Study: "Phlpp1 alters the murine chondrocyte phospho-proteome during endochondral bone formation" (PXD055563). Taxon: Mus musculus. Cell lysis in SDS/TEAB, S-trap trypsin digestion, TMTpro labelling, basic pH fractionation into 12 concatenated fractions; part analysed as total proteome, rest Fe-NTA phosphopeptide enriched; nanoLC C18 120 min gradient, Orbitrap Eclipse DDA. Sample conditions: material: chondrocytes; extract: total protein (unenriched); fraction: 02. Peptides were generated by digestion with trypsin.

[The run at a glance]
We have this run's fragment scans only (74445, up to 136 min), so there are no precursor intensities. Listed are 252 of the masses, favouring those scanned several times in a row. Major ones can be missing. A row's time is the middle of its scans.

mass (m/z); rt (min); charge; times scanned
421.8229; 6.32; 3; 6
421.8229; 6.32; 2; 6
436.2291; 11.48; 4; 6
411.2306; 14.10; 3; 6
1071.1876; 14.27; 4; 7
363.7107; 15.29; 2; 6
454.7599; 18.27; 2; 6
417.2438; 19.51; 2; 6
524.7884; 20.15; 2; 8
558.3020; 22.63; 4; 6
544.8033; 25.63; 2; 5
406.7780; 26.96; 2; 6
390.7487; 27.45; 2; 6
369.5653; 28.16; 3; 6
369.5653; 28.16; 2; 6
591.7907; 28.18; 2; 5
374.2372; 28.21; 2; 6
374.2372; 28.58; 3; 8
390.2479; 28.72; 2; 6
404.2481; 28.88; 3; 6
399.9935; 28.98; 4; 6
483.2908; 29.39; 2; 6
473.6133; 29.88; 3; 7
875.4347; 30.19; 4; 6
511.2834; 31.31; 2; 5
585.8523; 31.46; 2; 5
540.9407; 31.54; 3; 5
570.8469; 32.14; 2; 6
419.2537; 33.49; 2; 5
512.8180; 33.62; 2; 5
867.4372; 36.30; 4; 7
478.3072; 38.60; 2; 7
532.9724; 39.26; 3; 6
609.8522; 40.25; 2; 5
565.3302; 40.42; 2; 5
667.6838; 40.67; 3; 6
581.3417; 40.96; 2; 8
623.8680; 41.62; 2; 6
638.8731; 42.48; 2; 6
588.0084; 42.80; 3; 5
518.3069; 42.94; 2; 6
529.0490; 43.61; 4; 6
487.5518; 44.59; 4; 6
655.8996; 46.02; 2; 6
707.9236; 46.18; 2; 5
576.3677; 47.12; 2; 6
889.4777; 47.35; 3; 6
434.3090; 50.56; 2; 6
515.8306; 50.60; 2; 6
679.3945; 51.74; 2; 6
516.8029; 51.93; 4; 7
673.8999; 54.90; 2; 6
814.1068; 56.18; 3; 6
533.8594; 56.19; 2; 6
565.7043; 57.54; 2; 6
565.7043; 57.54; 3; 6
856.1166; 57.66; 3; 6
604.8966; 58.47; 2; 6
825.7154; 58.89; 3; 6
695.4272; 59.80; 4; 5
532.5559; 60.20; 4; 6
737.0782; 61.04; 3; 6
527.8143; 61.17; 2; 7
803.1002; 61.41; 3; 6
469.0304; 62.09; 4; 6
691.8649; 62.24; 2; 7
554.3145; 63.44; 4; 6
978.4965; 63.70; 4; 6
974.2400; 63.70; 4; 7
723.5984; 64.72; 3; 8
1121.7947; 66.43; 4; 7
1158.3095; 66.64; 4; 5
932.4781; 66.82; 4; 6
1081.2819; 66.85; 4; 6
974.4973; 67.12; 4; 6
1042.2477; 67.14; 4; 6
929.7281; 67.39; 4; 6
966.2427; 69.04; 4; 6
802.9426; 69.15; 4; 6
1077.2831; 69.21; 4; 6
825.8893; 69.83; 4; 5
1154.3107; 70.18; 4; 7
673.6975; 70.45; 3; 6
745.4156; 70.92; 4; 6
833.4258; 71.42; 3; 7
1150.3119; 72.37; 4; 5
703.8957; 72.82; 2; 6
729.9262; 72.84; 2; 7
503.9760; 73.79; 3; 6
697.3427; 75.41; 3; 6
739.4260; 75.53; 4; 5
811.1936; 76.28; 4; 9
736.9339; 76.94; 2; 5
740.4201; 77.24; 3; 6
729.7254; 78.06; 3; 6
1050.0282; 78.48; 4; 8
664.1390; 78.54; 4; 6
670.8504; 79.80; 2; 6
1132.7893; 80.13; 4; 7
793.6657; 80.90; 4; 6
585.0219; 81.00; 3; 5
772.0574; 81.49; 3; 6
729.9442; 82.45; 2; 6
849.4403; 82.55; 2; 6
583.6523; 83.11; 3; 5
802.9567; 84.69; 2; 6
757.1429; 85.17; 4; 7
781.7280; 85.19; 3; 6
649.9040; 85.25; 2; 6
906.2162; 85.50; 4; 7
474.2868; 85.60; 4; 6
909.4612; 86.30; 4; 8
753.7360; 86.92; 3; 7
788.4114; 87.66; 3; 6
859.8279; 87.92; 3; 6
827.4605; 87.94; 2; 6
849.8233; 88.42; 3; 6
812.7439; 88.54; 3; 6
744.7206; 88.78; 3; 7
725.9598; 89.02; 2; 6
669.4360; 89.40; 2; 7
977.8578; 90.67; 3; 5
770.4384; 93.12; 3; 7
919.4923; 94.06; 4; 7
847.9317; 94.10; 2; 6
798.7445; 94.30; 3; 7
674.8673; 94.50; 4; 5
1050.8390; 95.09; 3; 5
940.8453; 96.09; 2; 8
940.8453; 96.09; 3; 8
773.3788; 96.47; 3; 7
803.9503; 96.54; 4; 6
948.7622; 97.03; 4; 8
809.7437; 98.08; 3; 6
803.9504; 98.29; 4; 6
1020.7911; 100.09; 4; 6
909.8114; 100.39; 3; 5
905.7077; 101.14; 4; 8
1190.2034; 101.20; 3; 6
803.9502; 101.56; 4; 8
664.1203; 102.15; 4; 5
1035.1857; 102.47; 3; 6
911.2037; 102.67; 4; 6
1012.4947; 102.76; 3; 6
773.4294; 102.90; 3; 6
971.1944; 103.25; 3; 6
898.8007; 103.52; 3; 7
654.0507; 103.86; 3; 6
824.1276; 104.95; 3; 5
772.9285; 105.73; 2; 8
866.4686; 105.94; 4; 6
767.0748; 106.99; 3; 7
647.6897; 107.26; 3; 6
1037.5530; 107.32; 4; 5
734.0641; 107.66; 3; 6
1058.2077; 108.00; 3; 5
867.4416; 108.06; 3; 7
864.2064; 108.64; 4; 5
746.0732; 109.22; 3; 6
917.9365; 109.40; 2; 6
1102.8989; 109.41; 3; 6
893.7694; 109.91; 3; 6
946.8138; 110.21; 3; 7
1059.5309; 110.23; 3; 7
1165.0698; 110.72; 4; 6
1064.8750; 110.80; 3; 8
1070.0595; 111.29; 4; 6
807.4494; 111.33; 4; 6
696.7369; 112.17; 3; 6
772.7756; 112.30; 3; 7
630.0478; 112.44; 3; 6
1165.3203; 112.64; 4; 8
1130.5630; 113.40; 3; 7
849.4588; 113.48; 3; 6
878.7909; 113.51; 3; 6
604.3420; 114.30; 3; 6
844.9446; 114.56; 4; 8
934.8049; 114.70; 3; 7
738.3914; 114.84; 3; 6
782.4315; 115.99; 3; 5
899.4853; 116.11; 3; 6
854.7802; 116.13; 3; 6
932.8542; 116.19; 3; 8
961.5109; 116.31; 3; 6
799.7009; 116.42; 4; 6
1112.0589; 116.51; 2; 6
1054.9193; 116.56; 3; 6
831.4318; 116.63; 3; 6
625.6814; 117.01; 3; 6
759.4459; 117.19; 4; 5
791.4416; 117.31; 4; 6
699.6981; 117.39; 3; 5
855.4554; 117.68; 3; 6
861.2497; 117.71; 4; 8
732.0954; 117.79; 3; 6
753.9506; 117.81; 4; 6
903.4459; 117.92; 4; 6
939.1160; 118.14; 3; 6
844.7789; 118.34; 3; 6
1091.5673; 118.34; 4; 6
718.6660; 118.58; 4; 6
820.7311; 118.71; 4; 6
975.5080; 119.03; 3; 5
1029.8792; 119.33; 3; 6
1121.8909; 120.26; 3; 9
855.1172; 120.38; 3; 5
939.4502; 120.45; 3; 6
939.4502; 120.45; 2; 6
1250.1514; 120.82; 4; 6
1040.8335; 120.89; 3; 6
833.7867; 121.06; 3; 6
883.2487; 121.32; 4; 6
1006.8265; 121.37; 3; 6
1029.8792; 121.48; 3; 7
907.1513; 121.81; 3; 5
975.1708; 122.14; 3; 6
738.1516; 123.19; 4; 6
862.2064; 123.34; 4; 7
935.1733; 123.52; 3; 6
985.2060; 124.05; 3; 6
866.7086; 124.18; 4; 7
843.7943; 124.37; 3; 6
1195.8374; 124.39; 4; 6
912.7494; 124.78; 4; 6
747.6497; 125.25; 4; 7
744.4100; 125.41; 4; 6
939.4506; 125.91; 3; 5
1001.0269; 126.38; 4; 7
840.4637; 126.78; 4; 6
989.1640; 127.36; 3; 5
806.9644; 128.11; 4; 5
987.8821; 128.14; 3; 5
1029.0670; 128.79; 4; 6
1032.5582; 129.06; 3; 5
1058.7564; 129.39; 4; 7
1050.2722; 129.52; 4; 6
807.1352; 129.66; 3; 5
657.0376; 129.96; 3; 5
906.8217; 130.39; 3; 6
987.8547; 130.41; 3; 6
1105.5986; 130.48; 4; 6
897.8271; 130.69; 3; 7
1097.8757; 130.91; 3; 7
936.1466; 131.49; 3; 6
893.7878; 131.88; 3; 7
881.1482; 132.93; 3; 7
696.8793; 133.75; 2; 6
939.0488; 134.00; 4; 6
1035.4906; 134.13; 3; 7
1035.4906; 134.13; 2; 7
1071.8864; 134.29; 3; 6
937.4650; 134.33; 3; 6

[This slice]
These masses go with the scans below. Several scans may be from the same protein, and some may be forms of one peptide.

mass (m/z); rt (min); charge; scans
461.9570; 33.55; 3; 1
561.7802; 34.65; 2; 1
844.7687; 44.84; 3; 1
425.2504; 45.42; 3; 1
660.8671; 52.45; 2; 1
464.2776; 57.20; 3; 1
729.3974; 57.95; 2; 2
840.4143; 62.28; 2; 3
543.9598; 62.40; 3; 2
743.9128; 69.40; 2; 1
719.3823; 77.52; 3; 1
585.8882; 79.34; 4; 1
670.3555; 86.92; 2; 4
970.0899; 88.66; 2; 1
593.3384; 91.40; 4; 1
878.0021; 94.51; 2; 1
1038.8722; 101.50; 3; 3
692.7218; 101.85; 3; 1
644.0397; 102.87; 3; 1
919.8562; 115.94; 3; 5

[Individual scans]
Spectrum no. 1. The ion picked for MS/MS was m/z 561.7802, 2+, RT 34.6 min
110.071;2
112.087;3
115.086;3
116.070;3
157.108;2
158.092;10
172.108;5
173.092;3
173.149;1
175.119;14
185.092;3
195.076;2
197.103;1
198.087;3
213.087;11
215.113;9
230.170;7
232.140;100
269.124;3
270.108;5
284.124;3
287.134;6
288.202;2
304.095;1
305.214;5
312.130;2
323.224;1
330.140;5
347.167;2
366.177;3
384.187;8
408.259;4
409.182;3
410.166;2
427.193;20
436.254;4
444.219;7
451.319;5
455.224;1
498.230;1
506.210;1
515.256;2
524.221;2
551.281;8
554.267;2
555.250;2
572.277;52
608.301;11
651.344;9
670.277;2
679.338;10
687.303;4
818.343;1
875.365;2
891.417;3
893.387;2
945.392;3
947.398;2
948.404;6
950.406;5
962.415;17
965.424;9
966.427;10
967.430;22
Proposed peptides:
  [TMTpro]-MDGAPDGR, probability 0.99
Protein: SWI/SNF-related matrix-associated actin-dependent regulator of chromatin subfamily A member 5 (Smarca5, Q91ZW3)
Peak identities:
| m/z | ion |
|---|---|
| 112.087 | immonium R-NH3 |
| 157.108 | y1-H2O |
| 158.092 | y1-NH3 |
| 175.119 | y1 |
| 185.092 | int(PD-CO) |
| 213.087 | int(PD) |
| 215.113 | y2-NH3 |
| 232.140 | y2 |
| 270.108 | int(PDG) |
| 284.124 | int(APD) |
| 305.214 | cleaved tag |
| 330.140 | y3-NH3 |
| 347.167 | y3 |
| 408.259 | a1 |
| 427.193 | y4-NH3 |
| 436.254 | b1 |
| 444.219 | y4 |
| 498.230 | y5-NH3 |
| 515.256 | y5 |
| 551.281 | b2 |
| 554.267 | y6-H2O |
| 555.250 | y6-NH3 |
| 572.277 | y6 |
| 608.301 | b3 |
| 651.344 | a4 |
| 670.277 | y7-NH3 |
| 679.338 | b4 |
| 687.303 | y7 |
| 891.417 | b6 |

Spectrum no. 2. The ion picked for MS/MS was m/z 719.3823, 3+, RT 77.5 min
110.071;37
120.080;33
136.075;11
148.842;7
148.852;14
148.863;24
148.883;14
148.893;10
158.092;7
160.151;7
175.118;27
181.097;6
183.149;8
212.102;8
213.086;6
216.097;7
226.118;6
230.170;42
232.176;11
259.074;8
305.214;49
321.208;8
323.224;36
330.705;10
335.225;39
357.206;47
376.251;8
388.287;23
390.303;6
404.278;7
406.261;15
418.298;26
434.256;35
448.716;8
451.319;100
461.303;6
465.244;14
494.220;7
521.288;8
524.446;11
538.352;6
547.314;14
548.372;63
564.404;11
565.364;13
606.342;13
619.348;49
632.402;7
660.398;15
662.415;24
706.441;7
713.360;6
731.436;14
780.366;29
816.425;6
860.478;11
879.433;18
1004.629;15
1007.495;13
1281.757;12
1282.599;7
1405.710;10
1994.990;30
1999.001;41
Proposed peptides:
  [TMTpro]-QNLAEMGLAM[Oxidation]DPNK[TMTpro], probability 0.60
  [TMTpro]-QNLAEM[Oxidation]GLAMDPNK[TMTpro], probability 0.40
The peaks do not settle the modification site.
Protein: Nucleolar protein 16 (Nop16, Q9CPT5)
Peak identities (top candidate):
| m/z | ion |
|---|---|
| 305.214 | cleaved tag |
| 451.319 | y1 |
| 547.314 | b2 |
| 565.364 | y2 |
| 632.402 | a3 |
| 660.398 | b3 |
| 662.415 | y3 |
| 713.360 | y10++ |
| 731.436 | b4 |
| 860.478 | b5 |

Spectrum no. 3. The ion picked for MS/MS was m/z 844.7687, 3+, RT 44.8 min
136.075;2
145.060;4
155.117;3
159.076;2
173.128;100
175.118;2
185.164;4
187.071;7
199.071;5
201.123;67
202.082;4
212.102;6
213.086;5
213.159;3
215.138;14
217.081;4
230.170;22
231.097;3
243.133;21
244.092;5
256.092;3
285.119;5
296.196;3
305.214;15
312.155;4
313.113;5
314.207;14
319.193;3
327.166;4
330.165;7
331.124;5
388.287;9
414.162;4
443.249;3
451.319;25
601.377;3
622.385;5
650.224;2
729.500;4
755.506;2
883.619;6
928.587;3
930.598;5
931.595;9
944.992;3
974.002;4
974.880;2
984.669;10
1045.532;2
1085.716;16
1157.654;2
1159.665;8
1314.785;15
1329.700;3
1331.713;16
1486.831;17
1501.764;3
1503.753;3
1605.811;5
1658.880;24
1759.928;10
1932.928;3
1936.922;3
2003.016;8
Proposed peptides:
  TVLESGGETGDGDNDTTK[TMTpro]K[TMTpro], probability 0.99
Protein: H/ACA ribonucleoprotein complex subunit DKC1 (Dkc1, Q9ESX5)
Peak identities:
| m/z | ion |
|---|---|
| 145.060 | int(SG) |
| 159.076 | int(TG) |
| 173.128 | a2 |
| 185.164 | int(VL-CO) |
| 187.071 | int(GE) |
| 199.071 | int(ES-H2O) |
| 201.123 | b2 |
| 202.082 | int(SGG) |
| 213.086 | int(ET-H2O) |
| 213.159 | int(VL) |
| 215.138 | int(LE-CO) |
| 217.081 | int(ES) |
| 231.097 | int(ET) |
| 243.133 | int(LE) |
| 244.092 | int(GGE) |
| 296.196 | b3-H2O |
| 305.214 | cleaved tag |
| 312.155 | int(LES-H2O) |
| 313.113 | int(NDT-H2O) |
| 314.207 | b3 |
| 330.165 | int(LES) |
| 331.124 | int(NDT) |
| 443.249 | b4 |
| 451.319 | y1 |
| 883.619 | y2 |
| 944.992 | y12++ |
| 984.669 | y3 |
| 1045.532 | y15++ |
| 1085.716 | y4 |
| 1314.785 | y6 |
| 1486.831 | y8 |
| 1658.880 | y10 |
| 1759.928 | y11 |
| 2003.016 | y14 |

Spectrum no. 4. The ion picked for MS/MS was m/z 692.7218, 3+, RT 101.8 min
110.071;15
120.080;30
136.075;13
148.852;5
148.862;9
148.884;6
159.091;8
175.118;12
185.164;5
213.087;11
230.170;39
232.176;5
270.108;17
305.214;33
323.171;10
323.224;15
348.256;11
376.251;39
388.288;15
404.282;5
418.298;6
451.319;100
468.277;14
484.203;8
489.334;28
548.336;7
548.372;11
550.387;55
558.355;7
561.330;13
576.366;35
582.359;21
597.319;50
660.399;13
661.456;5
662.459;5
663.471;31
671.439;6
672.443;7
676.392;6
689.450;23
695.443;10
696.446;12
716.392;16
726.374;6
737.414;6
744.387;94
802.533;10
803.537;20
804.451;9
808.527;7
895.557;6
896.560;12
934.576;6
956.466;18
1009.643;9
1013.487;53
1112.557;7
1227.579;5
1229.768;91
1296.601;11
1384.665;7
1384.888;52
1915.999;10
Proposed peptides:
  [TMTpro]-YEFPDGVDSVIVK[TMTpro], probability 0.99
Protein: SID1 transmembrane family member 2 (Sidt2, Q8CIF6)
Peak identities:
| m/z | ion |
|---|---|
| 120.080 | immonium F |
| 136.075 | immonium Y |
| 213.087 | int(PD) |
| 270.108 | int(PDG) |
| 305.214 | cleaved tag |
| 451.319 | y1 |
| 468.277 | b1 |
| 484.203 | int(PDGVD) |
| 550.387 | y2 |
| 597.319 | b2 |
| 663.471 | y3 |
| 716.392 | a3 |
| 726.374 | b3-H2O |
| 744.387 | b3 |
| 956.466 | b5 |
| 1013.487 | b6 |
| 1112.557 | b7 |
| 1227.579 | b8 |
| 1296.601 | b9-H2O |

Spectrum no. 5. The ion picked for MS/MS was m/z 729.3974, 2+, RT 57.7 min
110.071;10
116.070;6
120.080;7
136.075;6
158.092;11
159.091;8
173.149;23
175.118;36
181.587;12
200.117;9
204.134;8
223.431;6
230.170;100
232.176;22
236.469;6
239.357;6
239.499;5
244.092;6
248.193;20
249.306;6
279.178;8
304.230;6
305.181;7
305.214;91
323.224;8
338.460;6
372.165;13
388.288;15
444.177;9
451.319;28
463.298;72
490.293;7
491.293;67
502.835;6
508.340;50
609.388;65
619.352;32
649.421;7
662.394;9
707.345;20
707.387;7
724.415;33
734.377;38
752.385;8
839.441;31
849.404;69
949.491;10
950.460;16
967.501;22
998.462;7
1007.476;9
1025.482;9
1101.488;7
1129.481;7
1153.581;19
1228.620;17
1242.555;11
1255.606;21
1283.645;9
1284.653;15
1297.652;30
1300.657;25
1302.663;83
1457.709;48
Proposed peptides:
  [TMTpro]-WQDDTGK[TMTpro], probability 0.99
Protein: Large ribosomal subunit protein uL3 (Rpl3, P27659)
Peak identities:
| m/z | ion |
|---|---|
| 159.091 | immonium W |
| 244.092 | int(QD) |
| 305.214 | cleaved tag |
| 451.319 | y1 |
| 463.298 | a1 |
| 491.293 | b1 |
| 508.340 | y2 |
| 609.388 | y3 |
| 619.352 | b2 |
| 707.387 | y4-NH3 |
| 724.415 | y4 |
| 734.377 | b3 |
| 839.441 | y5 |
| 849.404 | b4 |
| 949.491 | y6-H2O |
| 950.460 | b5 |
| 967.501 | y6 |
| 1007.476 | b6 |

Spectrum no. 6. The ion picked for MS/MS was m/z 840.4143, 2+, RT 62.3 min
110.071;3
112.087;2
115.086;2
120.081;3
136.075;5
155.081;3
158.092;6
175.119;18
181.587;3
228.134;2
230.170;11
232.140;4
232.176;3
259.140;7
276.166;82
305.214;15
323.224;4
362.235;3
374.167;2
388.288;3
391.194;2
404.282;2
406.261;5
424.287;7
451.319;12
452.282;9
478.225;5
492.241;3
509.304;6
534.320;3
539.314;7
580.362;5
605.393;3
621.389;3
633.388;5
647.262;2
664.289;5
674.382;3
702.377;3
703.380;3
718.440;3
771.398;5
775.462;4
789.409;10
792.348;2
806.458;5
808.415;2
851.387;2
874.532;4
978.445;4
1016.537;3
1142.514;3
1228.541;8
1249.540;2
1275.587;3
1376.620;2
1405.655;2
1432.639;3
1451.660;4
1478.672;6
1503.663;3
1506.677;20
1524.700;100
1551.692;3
Proposed peptides:
  [TMTpro]-FSYSVQGESDTR, probability 0.99
Protein: BRCA2 and CDKN1A-interacting protein (Bccip, Q9CWI3)
Peak identities:
| m/z | ion |
|---|---|
| 112.087 | immonium R-NH3 |
| 120.081 | immonium F |
| 136.075 | immonium Y |
| 158.092 | y1-NH3 |
| 175.119 | y1 |
| 228.134 | int(VQ) |
| 259.140 | y2-NH3 |
| 276.166 | y2 |
| 305.214 | cleaved tag |
| 374.167 | y3-NH3 |
| 391.194 | y3 |
| 424.287 | a1 |
| 452.282 | b1 |
| 478.225 | y4 |
| 539.314 | b2 |
| 647.262 | y6-NH3 |
| 664.289 | y6 |
| 674.382 | a3 |
| 702.377 | b3 |
| 771.398 | b4-H2O |
| 789.409 | b4 |
| 792.348 | y7 |
| 978.445 | y9 |
| 1016.537 | b6 |
| 1228.541 | y11 |

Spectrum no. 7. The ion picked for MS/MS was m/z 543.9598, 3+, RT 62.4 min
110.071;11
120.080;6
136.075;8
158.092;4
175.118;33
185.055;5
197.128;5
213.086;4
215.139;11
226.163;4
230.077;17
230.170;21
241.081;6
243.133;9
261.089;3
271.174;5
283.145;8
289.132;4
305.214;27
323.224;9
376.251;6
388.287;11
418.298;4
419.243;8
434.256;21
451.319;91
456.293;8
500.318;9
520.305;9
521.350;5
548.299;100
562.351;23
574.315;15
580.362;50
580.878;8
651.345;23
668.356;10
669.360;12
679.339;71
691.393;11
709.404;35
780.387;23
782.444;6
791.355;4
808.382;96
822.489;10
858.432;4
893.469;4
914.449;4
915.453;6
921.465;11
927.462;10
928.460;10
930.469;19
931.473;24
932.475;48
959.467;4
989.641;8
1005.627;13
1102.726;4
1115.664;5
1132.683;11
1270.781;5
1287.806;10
Proposed peptides:
  [TMTpro]-ENMELEEK[TMTpro], probability 0.99
Protein: SWI/SNF-related matrix-associated actin-dependent regulator of chromatin subfamily A member 5 (Smarca5, Q91ZW3)
Peak identities:
| m/z | ion |
|---|---|
| 215.139 | int(EL-CO) |
| 226.163 | y1++ |
| 243.133 | int(EL) |
| 261.089 | int(ME) |
| 305.214 | cleaved tag |
| 434.256 | b1 |
| 451.319 | y1 |
| 520.305 | a2 |
| 548.299 | b2 |
| 562.351 | y2-H2O |
| 580.362 | y2 |
| 651.345 | a3 |
| 679.339 | b3 |
| 691.393 | y3-H2O |
| 709.404 | y3 |
| 780.387 | a4 |
| 791.355 | b4-NH3 |
| 808.382 | b4 |
| 822.489 | y4 |
| 893.469 | a5 |
| 921.465 | b5 |

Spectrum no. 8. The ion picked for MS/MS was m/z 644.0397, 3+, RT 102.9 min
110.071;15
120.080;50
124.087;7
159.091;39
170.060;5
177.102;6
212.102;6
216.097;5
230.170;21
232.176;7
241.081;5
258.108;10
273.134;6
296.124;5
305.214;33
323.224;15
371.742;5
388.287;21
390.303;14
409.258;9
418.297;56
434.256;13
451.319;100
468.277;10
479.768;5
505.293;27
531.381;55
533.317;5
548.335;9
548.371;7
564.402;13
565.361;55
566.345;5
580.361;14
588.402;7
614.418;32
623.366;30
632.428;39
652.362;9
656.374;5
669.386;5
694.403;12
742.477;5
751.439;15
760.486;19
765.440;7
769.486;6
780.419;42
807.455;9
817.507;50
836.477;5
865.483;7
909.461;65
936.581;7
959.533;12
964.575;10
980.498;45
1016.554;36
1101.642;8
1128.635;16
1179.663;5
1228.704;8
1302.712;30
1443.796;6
Proposed peptides:
  [TMTpro]-LLTQGFTNWNK[TMTpro], probability 0.99
Protein: SWI/SNF-related matrix-associated actin-dependent regulator of chromatin subfamily A member 5 (Smarca5, Q91ZW3)
Peak identities:
| m/z | ion |
|---|---|
| 120.080 | immonium F |
| 159.091 | immonium W |
| 216.097 | int(TN) |
| 305.214 | cleaved tag |
| 390.303 | a1 |
| 418.297 | b1 |
| 451.319 | y1 |
| 531.381 | b2 |
| 548.335 | y2-NH3 |
| 565.361 | y2 |
| 614.418 | b3-H2O |
| 632.428 | b3 |
| 742.477 | b4-H2O |
| 751.439 | y3 |
| 760.486 | b4 |
| 817.507 | b5 |
| 865.483 | y4 |
| 936.581 | a6 |
| 964.575 | b6 |
| 1179.663 | b8 |

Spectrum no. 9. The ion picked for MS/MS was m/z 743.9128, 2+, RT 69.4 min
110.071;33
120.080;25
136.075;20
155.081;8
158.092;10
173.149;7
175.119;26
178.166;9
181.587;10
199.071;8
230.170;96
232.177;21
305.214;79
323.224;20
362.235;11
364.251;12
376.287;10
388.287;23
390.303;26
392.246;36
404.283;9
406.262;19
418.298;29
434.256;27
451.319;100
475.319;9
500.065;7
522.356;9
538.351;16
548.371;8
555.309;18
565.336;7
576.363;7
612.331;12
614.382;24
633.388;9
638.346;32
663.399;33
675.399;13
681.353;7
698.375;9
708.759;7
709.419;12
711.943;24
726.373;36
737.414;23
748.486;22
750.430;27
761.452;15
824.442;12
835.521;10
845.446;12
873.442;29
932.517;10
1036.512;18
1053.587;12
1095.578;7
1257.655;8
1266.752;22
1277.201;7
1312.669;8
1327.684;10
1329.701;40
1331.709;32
Proposed peptides:
  [TMTpro]-SYGNFYK[TMTpro], probability 0.99
Protein: 3'-5' exoribonuclease 1 (Eri1, Q7TMF2)
Peak identities:
| m/z | ion |
|---|---|
| 120.080 | immonium F |
| 136.075 | immonium Y |
| 305.214 | cleaved tag |
| 364.251 | a1 |
| 392.246 | b1 |
| 451.319 | y1 |
| 555.309 | b2 |
| 612.331 | b3 |
| 614.382 | y2 |
| 698.375 | a4 |
| 726.373 | b4 |
| 761.452 | y3 |
| 845.446 | a5 |
| 873.442 | b5 |
| 932.517 | y5 |
| 1036.512 | b6 |
| 1095.578 | y6 |

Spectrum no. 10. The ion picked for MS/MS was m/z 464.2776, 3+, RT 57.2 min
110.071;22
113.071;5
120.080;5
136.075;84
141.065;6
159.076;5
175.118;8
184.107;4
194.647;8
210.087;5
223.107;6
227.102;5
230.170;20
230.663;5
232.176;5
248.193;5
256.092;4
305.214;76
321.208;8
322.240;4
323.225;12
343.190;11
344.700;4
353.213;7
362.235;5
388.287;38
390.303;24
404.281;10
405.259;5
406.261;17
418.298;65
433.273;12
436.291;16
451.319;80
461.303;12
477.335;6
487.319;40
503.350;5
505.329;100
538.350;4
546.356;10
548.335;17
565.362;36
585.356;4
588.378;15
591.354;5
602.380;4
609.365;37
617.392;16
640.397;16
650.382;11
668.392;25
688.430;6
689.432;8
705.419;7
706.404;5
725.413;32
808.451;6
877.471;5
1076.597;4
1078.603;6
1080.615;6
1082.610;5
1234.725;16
Proposed peptides:
  [TMTpro]-ISYGTNK[TMTpro], probability 0.99
Protein: SWI/SNF-related matrix-associated actin-dependent regulator of chromatin subfamily A member 5 (Smarca5, Q91ZW3)
Peak identities:
| m/z | ion |
|---|---|
| 136.075 | immonium Y |
| 141.065 | int(GT-H2O) |
| 159.076 | int(GT) |
| 305.214 | cleaved tag |
| 353.213 | y4-H2O++ |
| 390.303 | a1 |
| 418.298 | b1 |
| 451.319 | y1 |
| 477.335 | a2 |
| 487.319 | b2-H2O |
| 505.329 | b2 |
| 548.335 | y2-NH3 |
| 565.362 | y2 |
| 640.397 | a3 |
| 650.382 | b3-H2O |
| 668.392 | b3 |
| 705.419 | y4-H2O |
| 706.404 | y4-NH3 |
| 725.413 | b4 |
| 808.451 | b5-H2O |

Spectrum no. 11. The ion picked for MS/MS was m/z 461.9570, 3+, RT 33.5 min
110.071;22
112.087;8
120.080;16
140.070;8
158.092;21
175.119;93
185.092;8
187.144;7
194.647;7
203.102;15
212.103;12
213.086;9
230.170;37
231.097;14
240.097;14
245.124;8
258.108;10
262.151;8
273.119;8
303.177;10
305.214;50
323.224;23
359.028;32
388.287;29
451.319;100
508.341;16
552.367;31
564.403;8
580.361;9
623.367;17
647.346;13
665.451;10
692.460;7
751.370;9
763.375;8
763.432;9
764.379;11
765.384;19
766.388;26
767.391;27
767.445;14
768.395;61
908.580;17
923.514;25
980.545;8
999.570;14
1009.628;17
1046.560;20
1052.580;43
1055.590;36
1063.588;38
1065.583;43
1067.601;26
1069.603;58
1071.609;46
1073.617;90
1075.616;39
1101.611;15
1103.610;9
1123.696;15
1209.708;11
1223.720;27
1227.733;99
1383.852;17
Proposed peptides:
  [TMTpro]-K[TMTpro]GNTLSR, probability 0.90
Protein: Nucleolar protein 16 (Nop16, Q9CPT5)
Peak identities:
| m/z | ion |
|---|---|
| 112.087 | immonium R-NH3 |
| 158.092 | y1-NH3 |
| 175.119 | y1 |
| 245.124 | y2-NH3 |
| 262.151 | y2 |
| 305.214 | cleaved tag |
| 647.346 | y6 |
| 908.580 | b3 |
| 1009.628 | b4 |
| 1383.852 | p |

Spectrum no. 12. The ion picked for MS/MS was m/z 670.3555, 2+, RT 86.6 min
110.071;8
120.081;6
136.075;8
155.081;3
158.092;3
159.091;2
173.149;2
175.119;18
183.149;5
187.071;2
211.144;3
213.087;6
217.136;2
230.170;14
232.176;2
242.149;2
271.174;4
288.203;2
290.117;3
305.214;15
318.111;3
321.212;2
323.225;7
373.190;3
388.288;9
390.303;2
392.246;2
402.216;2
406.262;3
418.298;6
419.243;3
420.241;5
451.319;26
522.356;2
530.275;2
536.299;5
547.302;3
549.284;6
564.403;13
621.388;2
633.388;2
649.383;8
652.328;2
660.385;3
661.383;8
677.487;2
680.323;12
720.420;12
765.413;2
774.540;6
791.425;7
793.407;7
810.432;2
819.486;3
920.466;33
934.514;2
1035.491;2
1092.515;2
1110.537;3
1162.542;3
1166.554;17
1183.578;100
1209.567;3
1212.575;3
Proposed peptides:
  [TMTpro]-DEMLQMIR, probability 0.99
Protein: SWI/SNF-related matrix-associated actin-dependent regulator of chromatin subfamily A member 5 (Smarca5, Q91ZW3)
Peak identities:
| m/z | ion |
|---|---|
| 158.092 | y1-NH3 |
| 175.119 | y1 |
| 271.174 | y2-NH3 |
| 288.203 | y2 |
| 305.214 | cleaved tag |
| 373.190 | int(MLQ) |
| 392.246 | a1 |
| 402.216 | y3-NH3 |
| 419.243 | y3 |
| 420.241 | b1 |
| 530.275 | y4-NH3 |
| 547.302 | y4 |
| 549.284 | b2 |
| 652.328 | a3 |
| 660.385 | y5 |
| 680.323 | b3 |
| 765.413 | a4 |
| 791.425 | y6 |
| 793.407 | b4 |
| 920.466 | y7 |
Probable co-eluting peptide: [TMTpro]-SGSLAVDNADPILK[TMTpro] (3+), giving y1 451.319, b3 536.299, y2 564.403, b4 649.383, y3 677.487, b5 720.420, y4 774.540, b6 819.486, b7 934.514

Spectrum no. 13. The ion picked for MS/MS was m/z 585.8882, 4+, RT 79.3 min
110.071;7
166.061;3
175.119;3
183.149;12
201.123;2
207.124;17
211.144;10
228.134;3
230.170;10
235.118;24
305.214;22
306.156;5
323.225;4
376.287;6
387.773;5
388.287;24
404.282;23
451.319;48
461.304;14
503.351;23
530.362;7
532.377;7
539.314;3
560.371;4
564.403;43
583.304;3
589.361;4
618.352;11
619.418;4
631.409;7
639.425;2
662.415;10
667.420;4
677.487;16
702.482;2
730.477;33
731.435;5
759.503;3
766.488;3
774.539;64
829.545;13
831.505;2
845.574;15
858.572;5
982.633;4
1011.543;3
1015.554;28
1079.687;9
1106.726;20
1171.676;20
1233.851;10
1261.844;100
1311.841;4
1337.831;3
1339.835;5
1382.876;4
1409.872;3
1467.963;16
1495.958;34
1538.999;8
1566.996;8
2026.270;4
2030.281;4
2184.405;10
Proposed peptides:
  [TMTpro]-VVQVVK[TMTpro]PHAPLIK[TMTpro], probability 0.99
Protein: Alpha-ketoglutarate dehydrogenase component 4 (Kgd4, Q9CQX8)
Peak identities:
| m/z | ion |
|---|---|
| 110.071 | immonium H |
| 183.149 | int(PL-CO) |
| 207.124 | int(PH-CO) |
| 211.144 | int(PL) |
| 228.134 | int(VQ) |
| 235.118 | int(PH) |
| 305.214 | cleaved tag |
| 306.156 | int(PHA) |
| 376.287 | a1 |
| 387.773 | y4++ |
| 404.282 | b1 |
| 451.319 | y1 |
| 503.351 | b2 |
| 530.362 | int(K[TMTpro]P) |
| 532.377 | int(VK[TMTpro]) |
| 564.403 | y2 |
| 631.409 | b3 |
| 667.420 | int(K[TMTpro]PH) |
| 677.487 | y3 |
| 702.482 | a4 |
| 730.477 | b4 |
| 759.503 | int(QVVK[TMTpro]) |
| 766.488 | int(VK[TMTpro]PH) |
| 774.539 | y4 |
| 829.545 | b5 |
| 845.574 | y5 |
| 982.633 | y6 |
| 1079.687 | y7 |
| 1233.851 | a6 |
| 1261.844 | b6 |
| 1467.963 | a8 |
| 1495.958 | b8 |
| 1538.999 | a9 |
| 1566.996 | b9 |

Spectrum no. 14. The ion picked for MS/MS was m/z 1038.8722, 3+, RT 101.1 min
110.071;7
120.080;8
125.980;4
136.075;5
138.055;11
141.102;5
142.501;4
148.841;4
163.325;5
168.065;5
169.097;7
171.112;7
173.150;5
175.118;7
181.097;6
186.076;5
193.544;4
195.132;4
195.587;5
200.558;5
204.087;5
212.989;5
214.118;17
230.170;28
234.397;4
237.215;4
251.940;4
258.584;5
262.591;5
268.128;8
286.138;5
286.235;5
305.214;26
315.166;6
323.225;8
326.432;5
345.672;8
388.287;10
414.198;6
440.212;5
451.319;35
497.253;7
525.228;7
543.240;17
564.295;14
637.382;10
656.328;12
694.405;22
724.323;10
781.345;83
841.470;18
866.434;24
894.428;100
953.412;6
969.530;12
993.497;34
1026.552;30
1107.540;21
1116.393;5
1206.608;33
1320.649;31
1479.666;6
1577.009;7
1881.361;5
Proposed peptides:
  [TMTpro]-GSDC[Carbamidomethyl]GIVNVNIPTSGAEIGGAFGGEK[TMTpro], probability 0.99
Protein: Alpha-aminoadipic semialdehyde dehydrogenase (Aldh7a1, Q9DBF1)
Peak identities:
| m/z | ion |
|---|---|
| 120.080 | immonium F |
| 171.112 | int(GI) |
| 214.118 | int(VN) |
| 268.128 | int(PTS-H2O) |
| 286.138 | int(PTS) |
| 305.214 | cleaved tag |
| 414.198 | int(PTSGA) |
| 451.319 | y1 |
| 543.240 | int(PTSGAE) |
| 564.295 | b3 |
| 637.382 | y3 |
| 694.405 | y4 |
| 724.323 | b4 |
| 781.345 | b5 |
| 841.470 | y5 |
| 866.434 | a6 |
| 894.428 | b6 |
| 969.530 | y7 |
| 993.497 | b7 |
| 1026.552 | y8 |
| 1107.540 | b8 |
| 1206.608 | b9 |
| 1320.649 | b10 |

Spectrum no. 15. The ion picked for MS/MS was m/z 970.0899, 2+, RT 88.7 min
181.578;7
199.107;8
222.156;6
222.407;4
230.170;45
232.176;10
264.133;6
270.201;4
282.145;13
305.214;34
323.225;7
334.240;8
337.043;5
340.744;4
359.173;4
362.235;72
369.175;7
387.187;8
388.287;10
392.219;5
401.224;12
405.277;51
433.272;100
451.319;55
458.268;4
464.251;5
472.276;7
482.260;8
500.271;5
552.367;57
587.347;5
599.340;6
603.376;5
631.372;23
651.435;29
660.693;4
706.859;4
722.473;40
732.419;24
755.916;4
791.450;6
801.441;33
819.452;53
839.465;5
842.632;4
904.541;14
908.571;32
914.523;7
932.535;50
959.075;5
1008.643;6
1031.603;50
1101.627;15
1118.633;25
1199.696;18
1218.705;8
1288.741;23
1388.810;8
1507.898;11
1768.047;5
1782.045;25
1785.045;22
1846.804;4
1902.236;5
Proposed peptides:
  [TMTpro]-GAPTTSLVSVAVTK[TMTpro], probability 0.99
Protein: Alpha-aminoadipic semialdehyde dehydrogenase (Aldh7a1, Q9DBF1)
Peak identities:
| m/z | ion |
|---|---|
| 199.107 | int(PT) |
| 305.214 | cleaved tag |
| 334.240 | a1 |
| 362.235 | b1 |
| 387.187 | int(PTTS) |
| 405.277 | a2 |
| 433.272 | b2 |
| 451.319 | y1 |
| 500.271 | int(PTTSL) |
| 552.367 | y2 |
| 599.340 | int(PTTSLV) |
| 603.376 | a4 |
| 631.372 | b4 |
| 651.435 | y3 |
| 722.473 | y4 |
| 732.419 | b5 |
| 801.441 | b6-H2O |
| 819.452 | b6 |
| 904.541 | a7 |
| 908.571 | y6 |
| 914.523 | b7-H2O |
| 932.535 | b7 |
| 1031.603 | b8 |
| 1118.633 | b9 |
| 1199.696 | b10-H2O |
| 1288.741 | b11 |

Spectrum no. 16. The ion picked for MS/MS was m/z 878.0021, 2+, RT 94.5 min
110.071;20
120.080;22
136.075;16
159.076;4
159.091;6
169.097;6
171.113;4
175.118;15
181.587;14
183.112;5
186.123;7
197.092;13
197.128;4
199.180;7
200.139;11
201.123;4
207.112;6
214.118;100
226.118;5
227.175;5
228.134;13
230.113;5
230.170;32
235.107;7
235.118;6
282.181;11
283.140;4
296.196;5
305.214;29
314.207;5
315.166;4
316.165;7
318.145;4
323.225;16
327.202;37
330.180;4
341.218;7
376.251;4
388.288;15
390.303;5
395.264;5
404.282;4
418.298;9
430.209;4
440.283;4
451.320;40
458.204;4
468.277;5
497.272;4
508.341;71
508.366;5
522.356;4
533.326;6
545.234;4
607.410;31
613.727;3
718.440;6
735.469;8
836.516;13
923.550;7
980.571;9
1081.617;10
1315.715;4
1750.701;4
Proposed peptides:
  VNLLSFTGSTQVGK[TMTpro], probability 0.99
Protein: Alpha-aminoadipic semialdehyde dehydrogenase (Aldh7a1, Q9DBF1)
Peak identities:
| m/z | ion |
|---|---|
| 120.080 | immonium F |
| 159.076 | int(TG) |
| 183.112 | int(LS-H2O) |
| 186.123 | a2 |
| 197.092 | b2-NH3 |
| 199.180 | int(LL-CO) |
| 200.139 | int(NL-CO) |
| 201.123 | int(LS) |
| 207.112 | int(SF-CO) |
| 214.118 | b2 |
| 227.175 | int(LL) |
| 228.134 | int(NL) |
| 230.113 | int(TQ) |
| 235.107 | int(SF) |
| 296.196 | int(LLS-H2O) |
| 305.214 | cleaved tag |
| 314.207 | int(LLS) |
| 327.202 | b3 |
| 341.218 | int(NLL) |
| 440.283 | b4 |
| 451.320 | y1 |
| 508.341 | y2 |
| 607.410 | y3 |
| 718.440 | y4-NH3 |
| 735.469 | y4 |
| 836.516 | y5 |
| 923.550 | y6 |
| 980.571 | y7 |
| 1081.617 | y8 |
| 1315.715 | y10 |

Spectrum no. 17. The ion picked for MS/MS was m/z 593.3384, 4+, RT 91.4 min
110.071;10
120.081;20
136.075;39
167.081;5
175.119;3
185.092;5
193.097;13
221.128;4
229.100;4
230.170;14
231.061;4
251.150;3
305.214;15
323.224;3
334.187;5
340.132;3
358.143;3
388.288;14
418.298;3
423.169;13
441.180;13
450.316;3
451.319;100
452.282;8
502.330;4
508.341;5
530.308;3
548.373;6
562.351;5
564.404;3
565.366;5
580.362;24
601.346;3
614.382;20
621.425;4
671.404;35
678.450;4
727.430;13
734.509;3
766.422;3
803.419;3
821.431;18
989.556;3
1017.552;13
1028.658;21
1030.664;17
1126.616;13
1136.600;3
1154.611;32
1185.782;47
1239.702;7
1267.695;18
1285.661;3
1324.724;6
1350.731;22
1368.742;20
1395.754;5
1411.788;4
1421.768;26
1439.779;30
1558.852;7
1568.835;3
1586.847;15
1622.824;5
Proposed peptides:
  DDASK[TMTpro]PVHLTAFLGYK[TMTpro], probability 0.99
Protein: Large ribosomal subunit protein uL3 (Rpl3, P27659)
Peak identities:
| m/z | ion |
|---|---|
| 110.071 | immonium H |
| 120.081 | immonium F |
| 136.075 | immonium Y |
| 231.061 | b2 |
| 251.150 | int(HL) |
| 305.214 | cleaved tag |
| 334.187 | int(PVH) |
| 451.319 | y1 |
| 614.382 | y2 |
| 671.404 | y3 |
| 803.419 | b5-H2O |
| 821.431 | b5 |
| 989.556 | a7 |
| 1017.552 | b7 |
| 1126.616 | a8 |
| 1136.600 | b8-H2O |
| 1154.611 | b8 |
| 1239.702 | a9 |
| 1267.695 | b9 |
| 1350.731 | b10-H2O |
| 1368.742 | b10 |
| 1411.788 | a11 |
| 1421.768 | b11-H2O |
| 1439.779 | b11 |
| 1558.852 | a12 |
| 1568.835 | b12-H2O |
| 1586.847 | b12 |

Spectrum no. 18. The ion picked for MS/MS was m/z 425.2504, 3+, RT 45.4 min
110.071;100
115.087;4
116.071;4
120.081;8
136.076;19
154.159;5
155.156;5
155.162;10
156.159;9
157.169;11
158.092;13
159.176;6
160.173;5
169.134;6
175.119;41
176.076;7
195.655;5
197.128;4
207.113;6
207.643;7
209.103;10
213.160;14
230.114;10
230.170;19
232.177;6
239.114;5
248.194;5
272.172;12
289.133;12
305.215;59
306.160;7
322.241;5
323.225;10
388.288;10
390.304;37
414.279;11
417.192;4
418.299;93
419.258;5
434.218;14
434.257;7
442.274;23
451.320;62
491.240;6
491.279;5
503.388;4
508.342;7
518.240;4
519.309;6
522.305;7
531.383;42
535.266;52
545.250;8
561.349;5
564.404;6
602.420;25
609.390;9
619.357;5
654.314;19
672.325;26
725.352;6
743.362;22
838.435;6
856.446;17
Proposed peptides:
  [TMTpro]-IIAHTQMR, probability 0.99
Protein: Large ribosomal subunit protein uL3 (Rpl3, P27659)
Peak identities:
| m/z | ion |
|---|---|
| 110.071 | immonium H |
| 158.092 | y1-NH3 |
| 175.119 | y1 |
| 209.103 | int(AH) |
| 230.114 | int(TQ) |
| 239.114 | int(HT) |
| 289.133 | y2-NH3 |
| 305.215 | cleaved tag |
| 306.160 | y2 |
| 390.304 | a1 |
| 417.192 | y3-NH3 |
| 418.299 | b1 |
| 434.218 | y3 |
| 503.388 | a2 |
| 518.240 | y4-NH3 |
| 531.383 | b2 |
| 535.266 | y4 |
| 602.420 | b3 |
| 654.314 | y5-H2O |
| 672.325 | y5 |
| 725.352 | y6-H2O |
| 743.362 | y6 |
| 838.435 | y7-H2O |
| 856.446 | y7 |

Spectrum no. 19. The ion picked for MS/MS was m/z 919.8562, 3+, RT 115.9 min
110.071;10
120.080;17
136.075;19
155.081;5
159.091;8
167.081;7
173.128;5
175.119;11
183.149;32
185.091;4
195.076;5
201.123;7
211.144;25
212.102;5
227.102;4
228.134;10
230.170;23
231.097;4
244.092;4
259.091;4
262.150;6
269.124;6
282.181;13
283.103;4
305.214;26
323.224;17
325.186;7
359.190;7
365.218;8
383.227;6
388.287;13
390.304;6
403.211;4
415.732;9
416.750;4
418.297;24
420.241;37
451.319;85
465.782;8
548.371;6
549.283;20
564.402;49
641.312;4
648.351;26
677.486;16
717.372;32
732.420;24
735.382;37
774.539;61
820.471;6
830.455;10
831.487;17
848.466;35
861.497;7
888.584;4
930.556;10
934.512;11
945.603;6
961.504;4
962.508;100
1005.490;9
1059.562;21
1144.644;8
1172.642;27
Proposed peptides:
  [TMTpro]-N[Deamidated]EVSLNPLPLATEEGNPLLK[TMTpro], probability 0.99
Protein: Amino acid transporter (Slc1a5, Q5U647)
Peak identities:
| m/z | ion |
|---|---|
| 173.128 | int(SL-CO) |
| 183.149 | int(PL-CO) |
| 201.123 | int(SL) |
| 211.144 | int(PL) |
| 212.102 | int(NP) |
| 228.134 | int(LN) |
| 231.097 | int(TE) |
| 259.091 | int(EE) |
| 269.124 | int(GNP) |
| 282.181 | int(PLA) |
| 305.214 | cleaved tag |
| 325.186 | int(LNP) |
| 383.227 | int(PLAT) |
| 420.241 | b1 |
| 451.319 | y1 |
| 549.283 | b2 |
| 564.402 | y2 |
| 641.312 | int(PLATEE) |
| 648.351 | b3 |
| 677.486 | y3 |
| 717.372 | b4-H2O |
| 735.382 | b4 |
| 774.539 | y4 |
| 820.471 | a5 |
| 830.455 | b5-H2O |
| 848.466 | b5 |
| 888.584 | y5 |
| 934.512 | a6 |
| 945.603 | y6 |
| 962.508 | b6 |
| 1059.562 | b7 |
| 1144.644 | a8 |
| 1172.642 | b8 |

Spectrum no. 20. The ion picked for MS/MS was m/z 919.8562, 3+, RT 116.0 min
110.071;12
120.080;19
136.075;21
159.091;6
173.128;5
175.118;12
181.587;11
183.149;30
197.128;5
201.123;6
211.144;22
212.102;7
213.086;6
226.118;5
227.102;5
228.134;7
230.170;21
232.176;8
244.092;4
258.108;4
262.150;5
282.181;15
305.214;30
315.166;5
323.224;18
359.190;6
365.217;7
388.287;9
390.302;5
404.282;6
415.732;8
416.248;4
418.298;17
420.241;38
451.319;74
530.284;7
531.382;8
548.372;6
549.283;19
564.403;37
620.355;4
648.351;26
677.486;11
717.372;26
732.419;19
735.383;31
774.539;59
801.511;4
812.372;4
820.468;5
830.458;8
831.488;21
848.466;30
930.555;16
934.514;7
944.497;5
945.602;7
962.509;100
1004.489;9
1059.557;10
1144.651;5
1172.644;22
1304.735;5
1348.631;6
The same precursor as scan 19 and at about the same time. Shared peaks include that scan's b6, b7, b8, y1, y2, y3, y4 and y6.
Proposed peptides:
  [TMTpro]-N[Deamidated]EVSLNPLPLATEEGNPLLK[TMTpro], probability 0.99
Protein: Amino acid transporter (Slc1a5, Q5U647)
Peak identities:
| m/z | ion |
|---|---|
| 173.128 | int(SL-CO) |
| 183.149 | int(PL-CO) |
| 201.123 | int(SL) |
| 211.144 | int(PL) |
| 212.102 | int(NP) |
| 228.134 | int(LN) |
| 282.181 | int(PLA) |
| 305.214 | cleaved tag |
| 315.166 | int(SLN) |
| 420.241 | b1 |
| 451.319 | y1 |
| 549.283 | b2 |
| 564.403 | y2 |
| 620.355 | a3 |
| 648.351 | b3 |
| 677.486 | y3 |
| 717.372 | b4-H2O |
| 735.383 | b4 |
| 774.539 | y4 |
| 820.468 | a5 |
| 830.458 | b5-H2O |
| 848.466 | b5 |
| 934.514 | a6 |
| 944.497 | b6-H2O |
| 945.602 | y6 |
| 962.509 | b6 |
| 1059.557 | b7 |
| 1144.651 | a8 |
| 1172.644 | b8 |
| 1304.735 | y9 |

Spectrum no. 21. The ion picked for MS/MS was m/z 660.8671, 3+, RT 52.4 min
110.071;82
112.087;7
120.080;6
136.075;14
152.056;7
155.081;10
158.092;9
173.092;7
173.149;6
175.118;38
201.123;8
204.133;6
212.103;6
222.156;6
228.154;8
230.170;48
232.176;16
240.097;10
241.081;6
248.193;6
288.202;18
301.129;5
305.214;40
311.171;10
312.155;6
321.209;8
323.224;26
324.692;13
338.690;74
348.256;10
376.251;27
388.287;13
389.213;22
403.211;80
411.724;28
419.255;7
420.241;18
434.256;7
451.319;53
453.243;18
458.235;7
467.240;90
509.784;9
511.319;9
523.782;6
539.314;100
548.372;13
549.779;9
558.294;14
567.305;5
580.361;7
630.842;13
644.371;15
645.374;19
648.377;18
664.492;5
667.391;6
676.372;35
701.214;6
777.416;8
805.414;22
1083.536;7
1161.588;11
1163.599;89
Proposed peptides: unassigned

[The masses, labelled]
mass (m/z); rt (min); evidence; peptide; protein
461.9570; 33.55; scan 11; [TMTpro]-K[TMTpro]GNTLSR; Nop16
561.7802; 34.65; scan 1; [TMTpro]-MDGAPDGR; Smarca5
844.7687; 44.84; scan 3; TVLESGGETGDGDNDTTK[TMTpro]K[TMTpro]; Dkc1
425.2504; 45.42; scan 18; [TMTpro]-IIAHTQMR; Rpl3
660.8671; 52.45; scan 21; unlabelled; -
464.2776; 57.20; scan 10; [TMTpro]-ISYGTNK[TMTpro]; Smarca5
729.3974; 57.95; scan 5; [TMTpro]-WQDDTGK[TMTpro]; Rpl3
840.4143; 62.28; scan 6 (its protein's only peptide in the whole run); [TMTpro]-FSYSVQGESDTR; Bccip (rests on one peptide)
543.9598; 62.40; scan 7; [TMTpro]-ENMELEEK[TMTpro]; Smarca5
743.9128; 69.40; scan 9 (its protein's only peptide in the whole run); [TMTpro]-SYGNFYK[TMTpro]; Eri1 (rests on one peptide)
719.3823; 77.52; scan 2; [TMTpro]-QNLAEMGLAM[Oxidation]DPNK[TMTpro] (site uncertain); Nop16
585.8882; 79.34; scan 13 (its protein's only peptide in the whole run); [TMTpro]-VVQVVK[TMTpro]PHAPLIK[TMTpro]; Kgd4 (rests on one peptide)
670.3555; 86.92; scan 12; [TMTpro]-DEMLQMIR; Smarca5
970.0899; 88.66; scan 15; [TMTpro]-GAPTTSLVSVAVTK[TMTpro]; Aldh7a1
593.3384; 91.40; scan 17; DDASK[TMTpro]PVHLTAFLGYK[TMTpro]; Rpl3
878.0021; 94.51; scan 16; VNLLSFTGSTQVGK[TMTpro]; Aldh7a1
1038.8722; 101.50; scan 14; [TMTpro]-GSDC[Carbamidomethyl]GIVNVNIPTSGAEIGGAFGGEK[TMTpro]; Aldh7a1
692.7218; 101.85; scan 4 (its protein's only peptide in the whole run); [TMTpro]-YEFPDGVDSVIVK[TMTpro]; Sidt2 (rests on one peptide)
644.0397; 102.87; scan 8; [TMTpro]-LLTQGFTNWNK[TMTpro]; Smarca5
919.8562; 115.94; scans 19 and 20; [TMTpro]-N[Deamidated]EVSLNPLPLATEEGNPLLK[TMTpro]; Slc1a5

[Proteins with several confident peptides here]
- Scans 1, 7, 8, 10 and 12: 5 peptides of SWI/SNF-related matrix-associated actin-dependent regulator of chromatin subfamily A member 5 (Smarca5, Q91ZW3). These scans cover residues 647-654, 836-846, 936-942, 1010-1017 and 1036-1043 of its 1051 residues.
- Scans 2 and 11: 2 peptides of Nucleolar protein 16 (Nop16, Q9CPT5). These scans cover residues 51-64 and 107-113 of its 178 residues.
- Scans 5, 17 and 18: 3 peptides of Large ribosomal subunit protein uL3 (Rpl3, P27659). These scans cover residues 35-50, 137-143 and 162-169 of its 403 residues.
- Scans 14, 15 and 16: 3 peptides of Alpha-aminoadipic semialdehyde dehydrogenase (Aldh7a1, Q9DBF1). These scans cover residues 219-232, 267-280 and 475-500 of its 539 residues.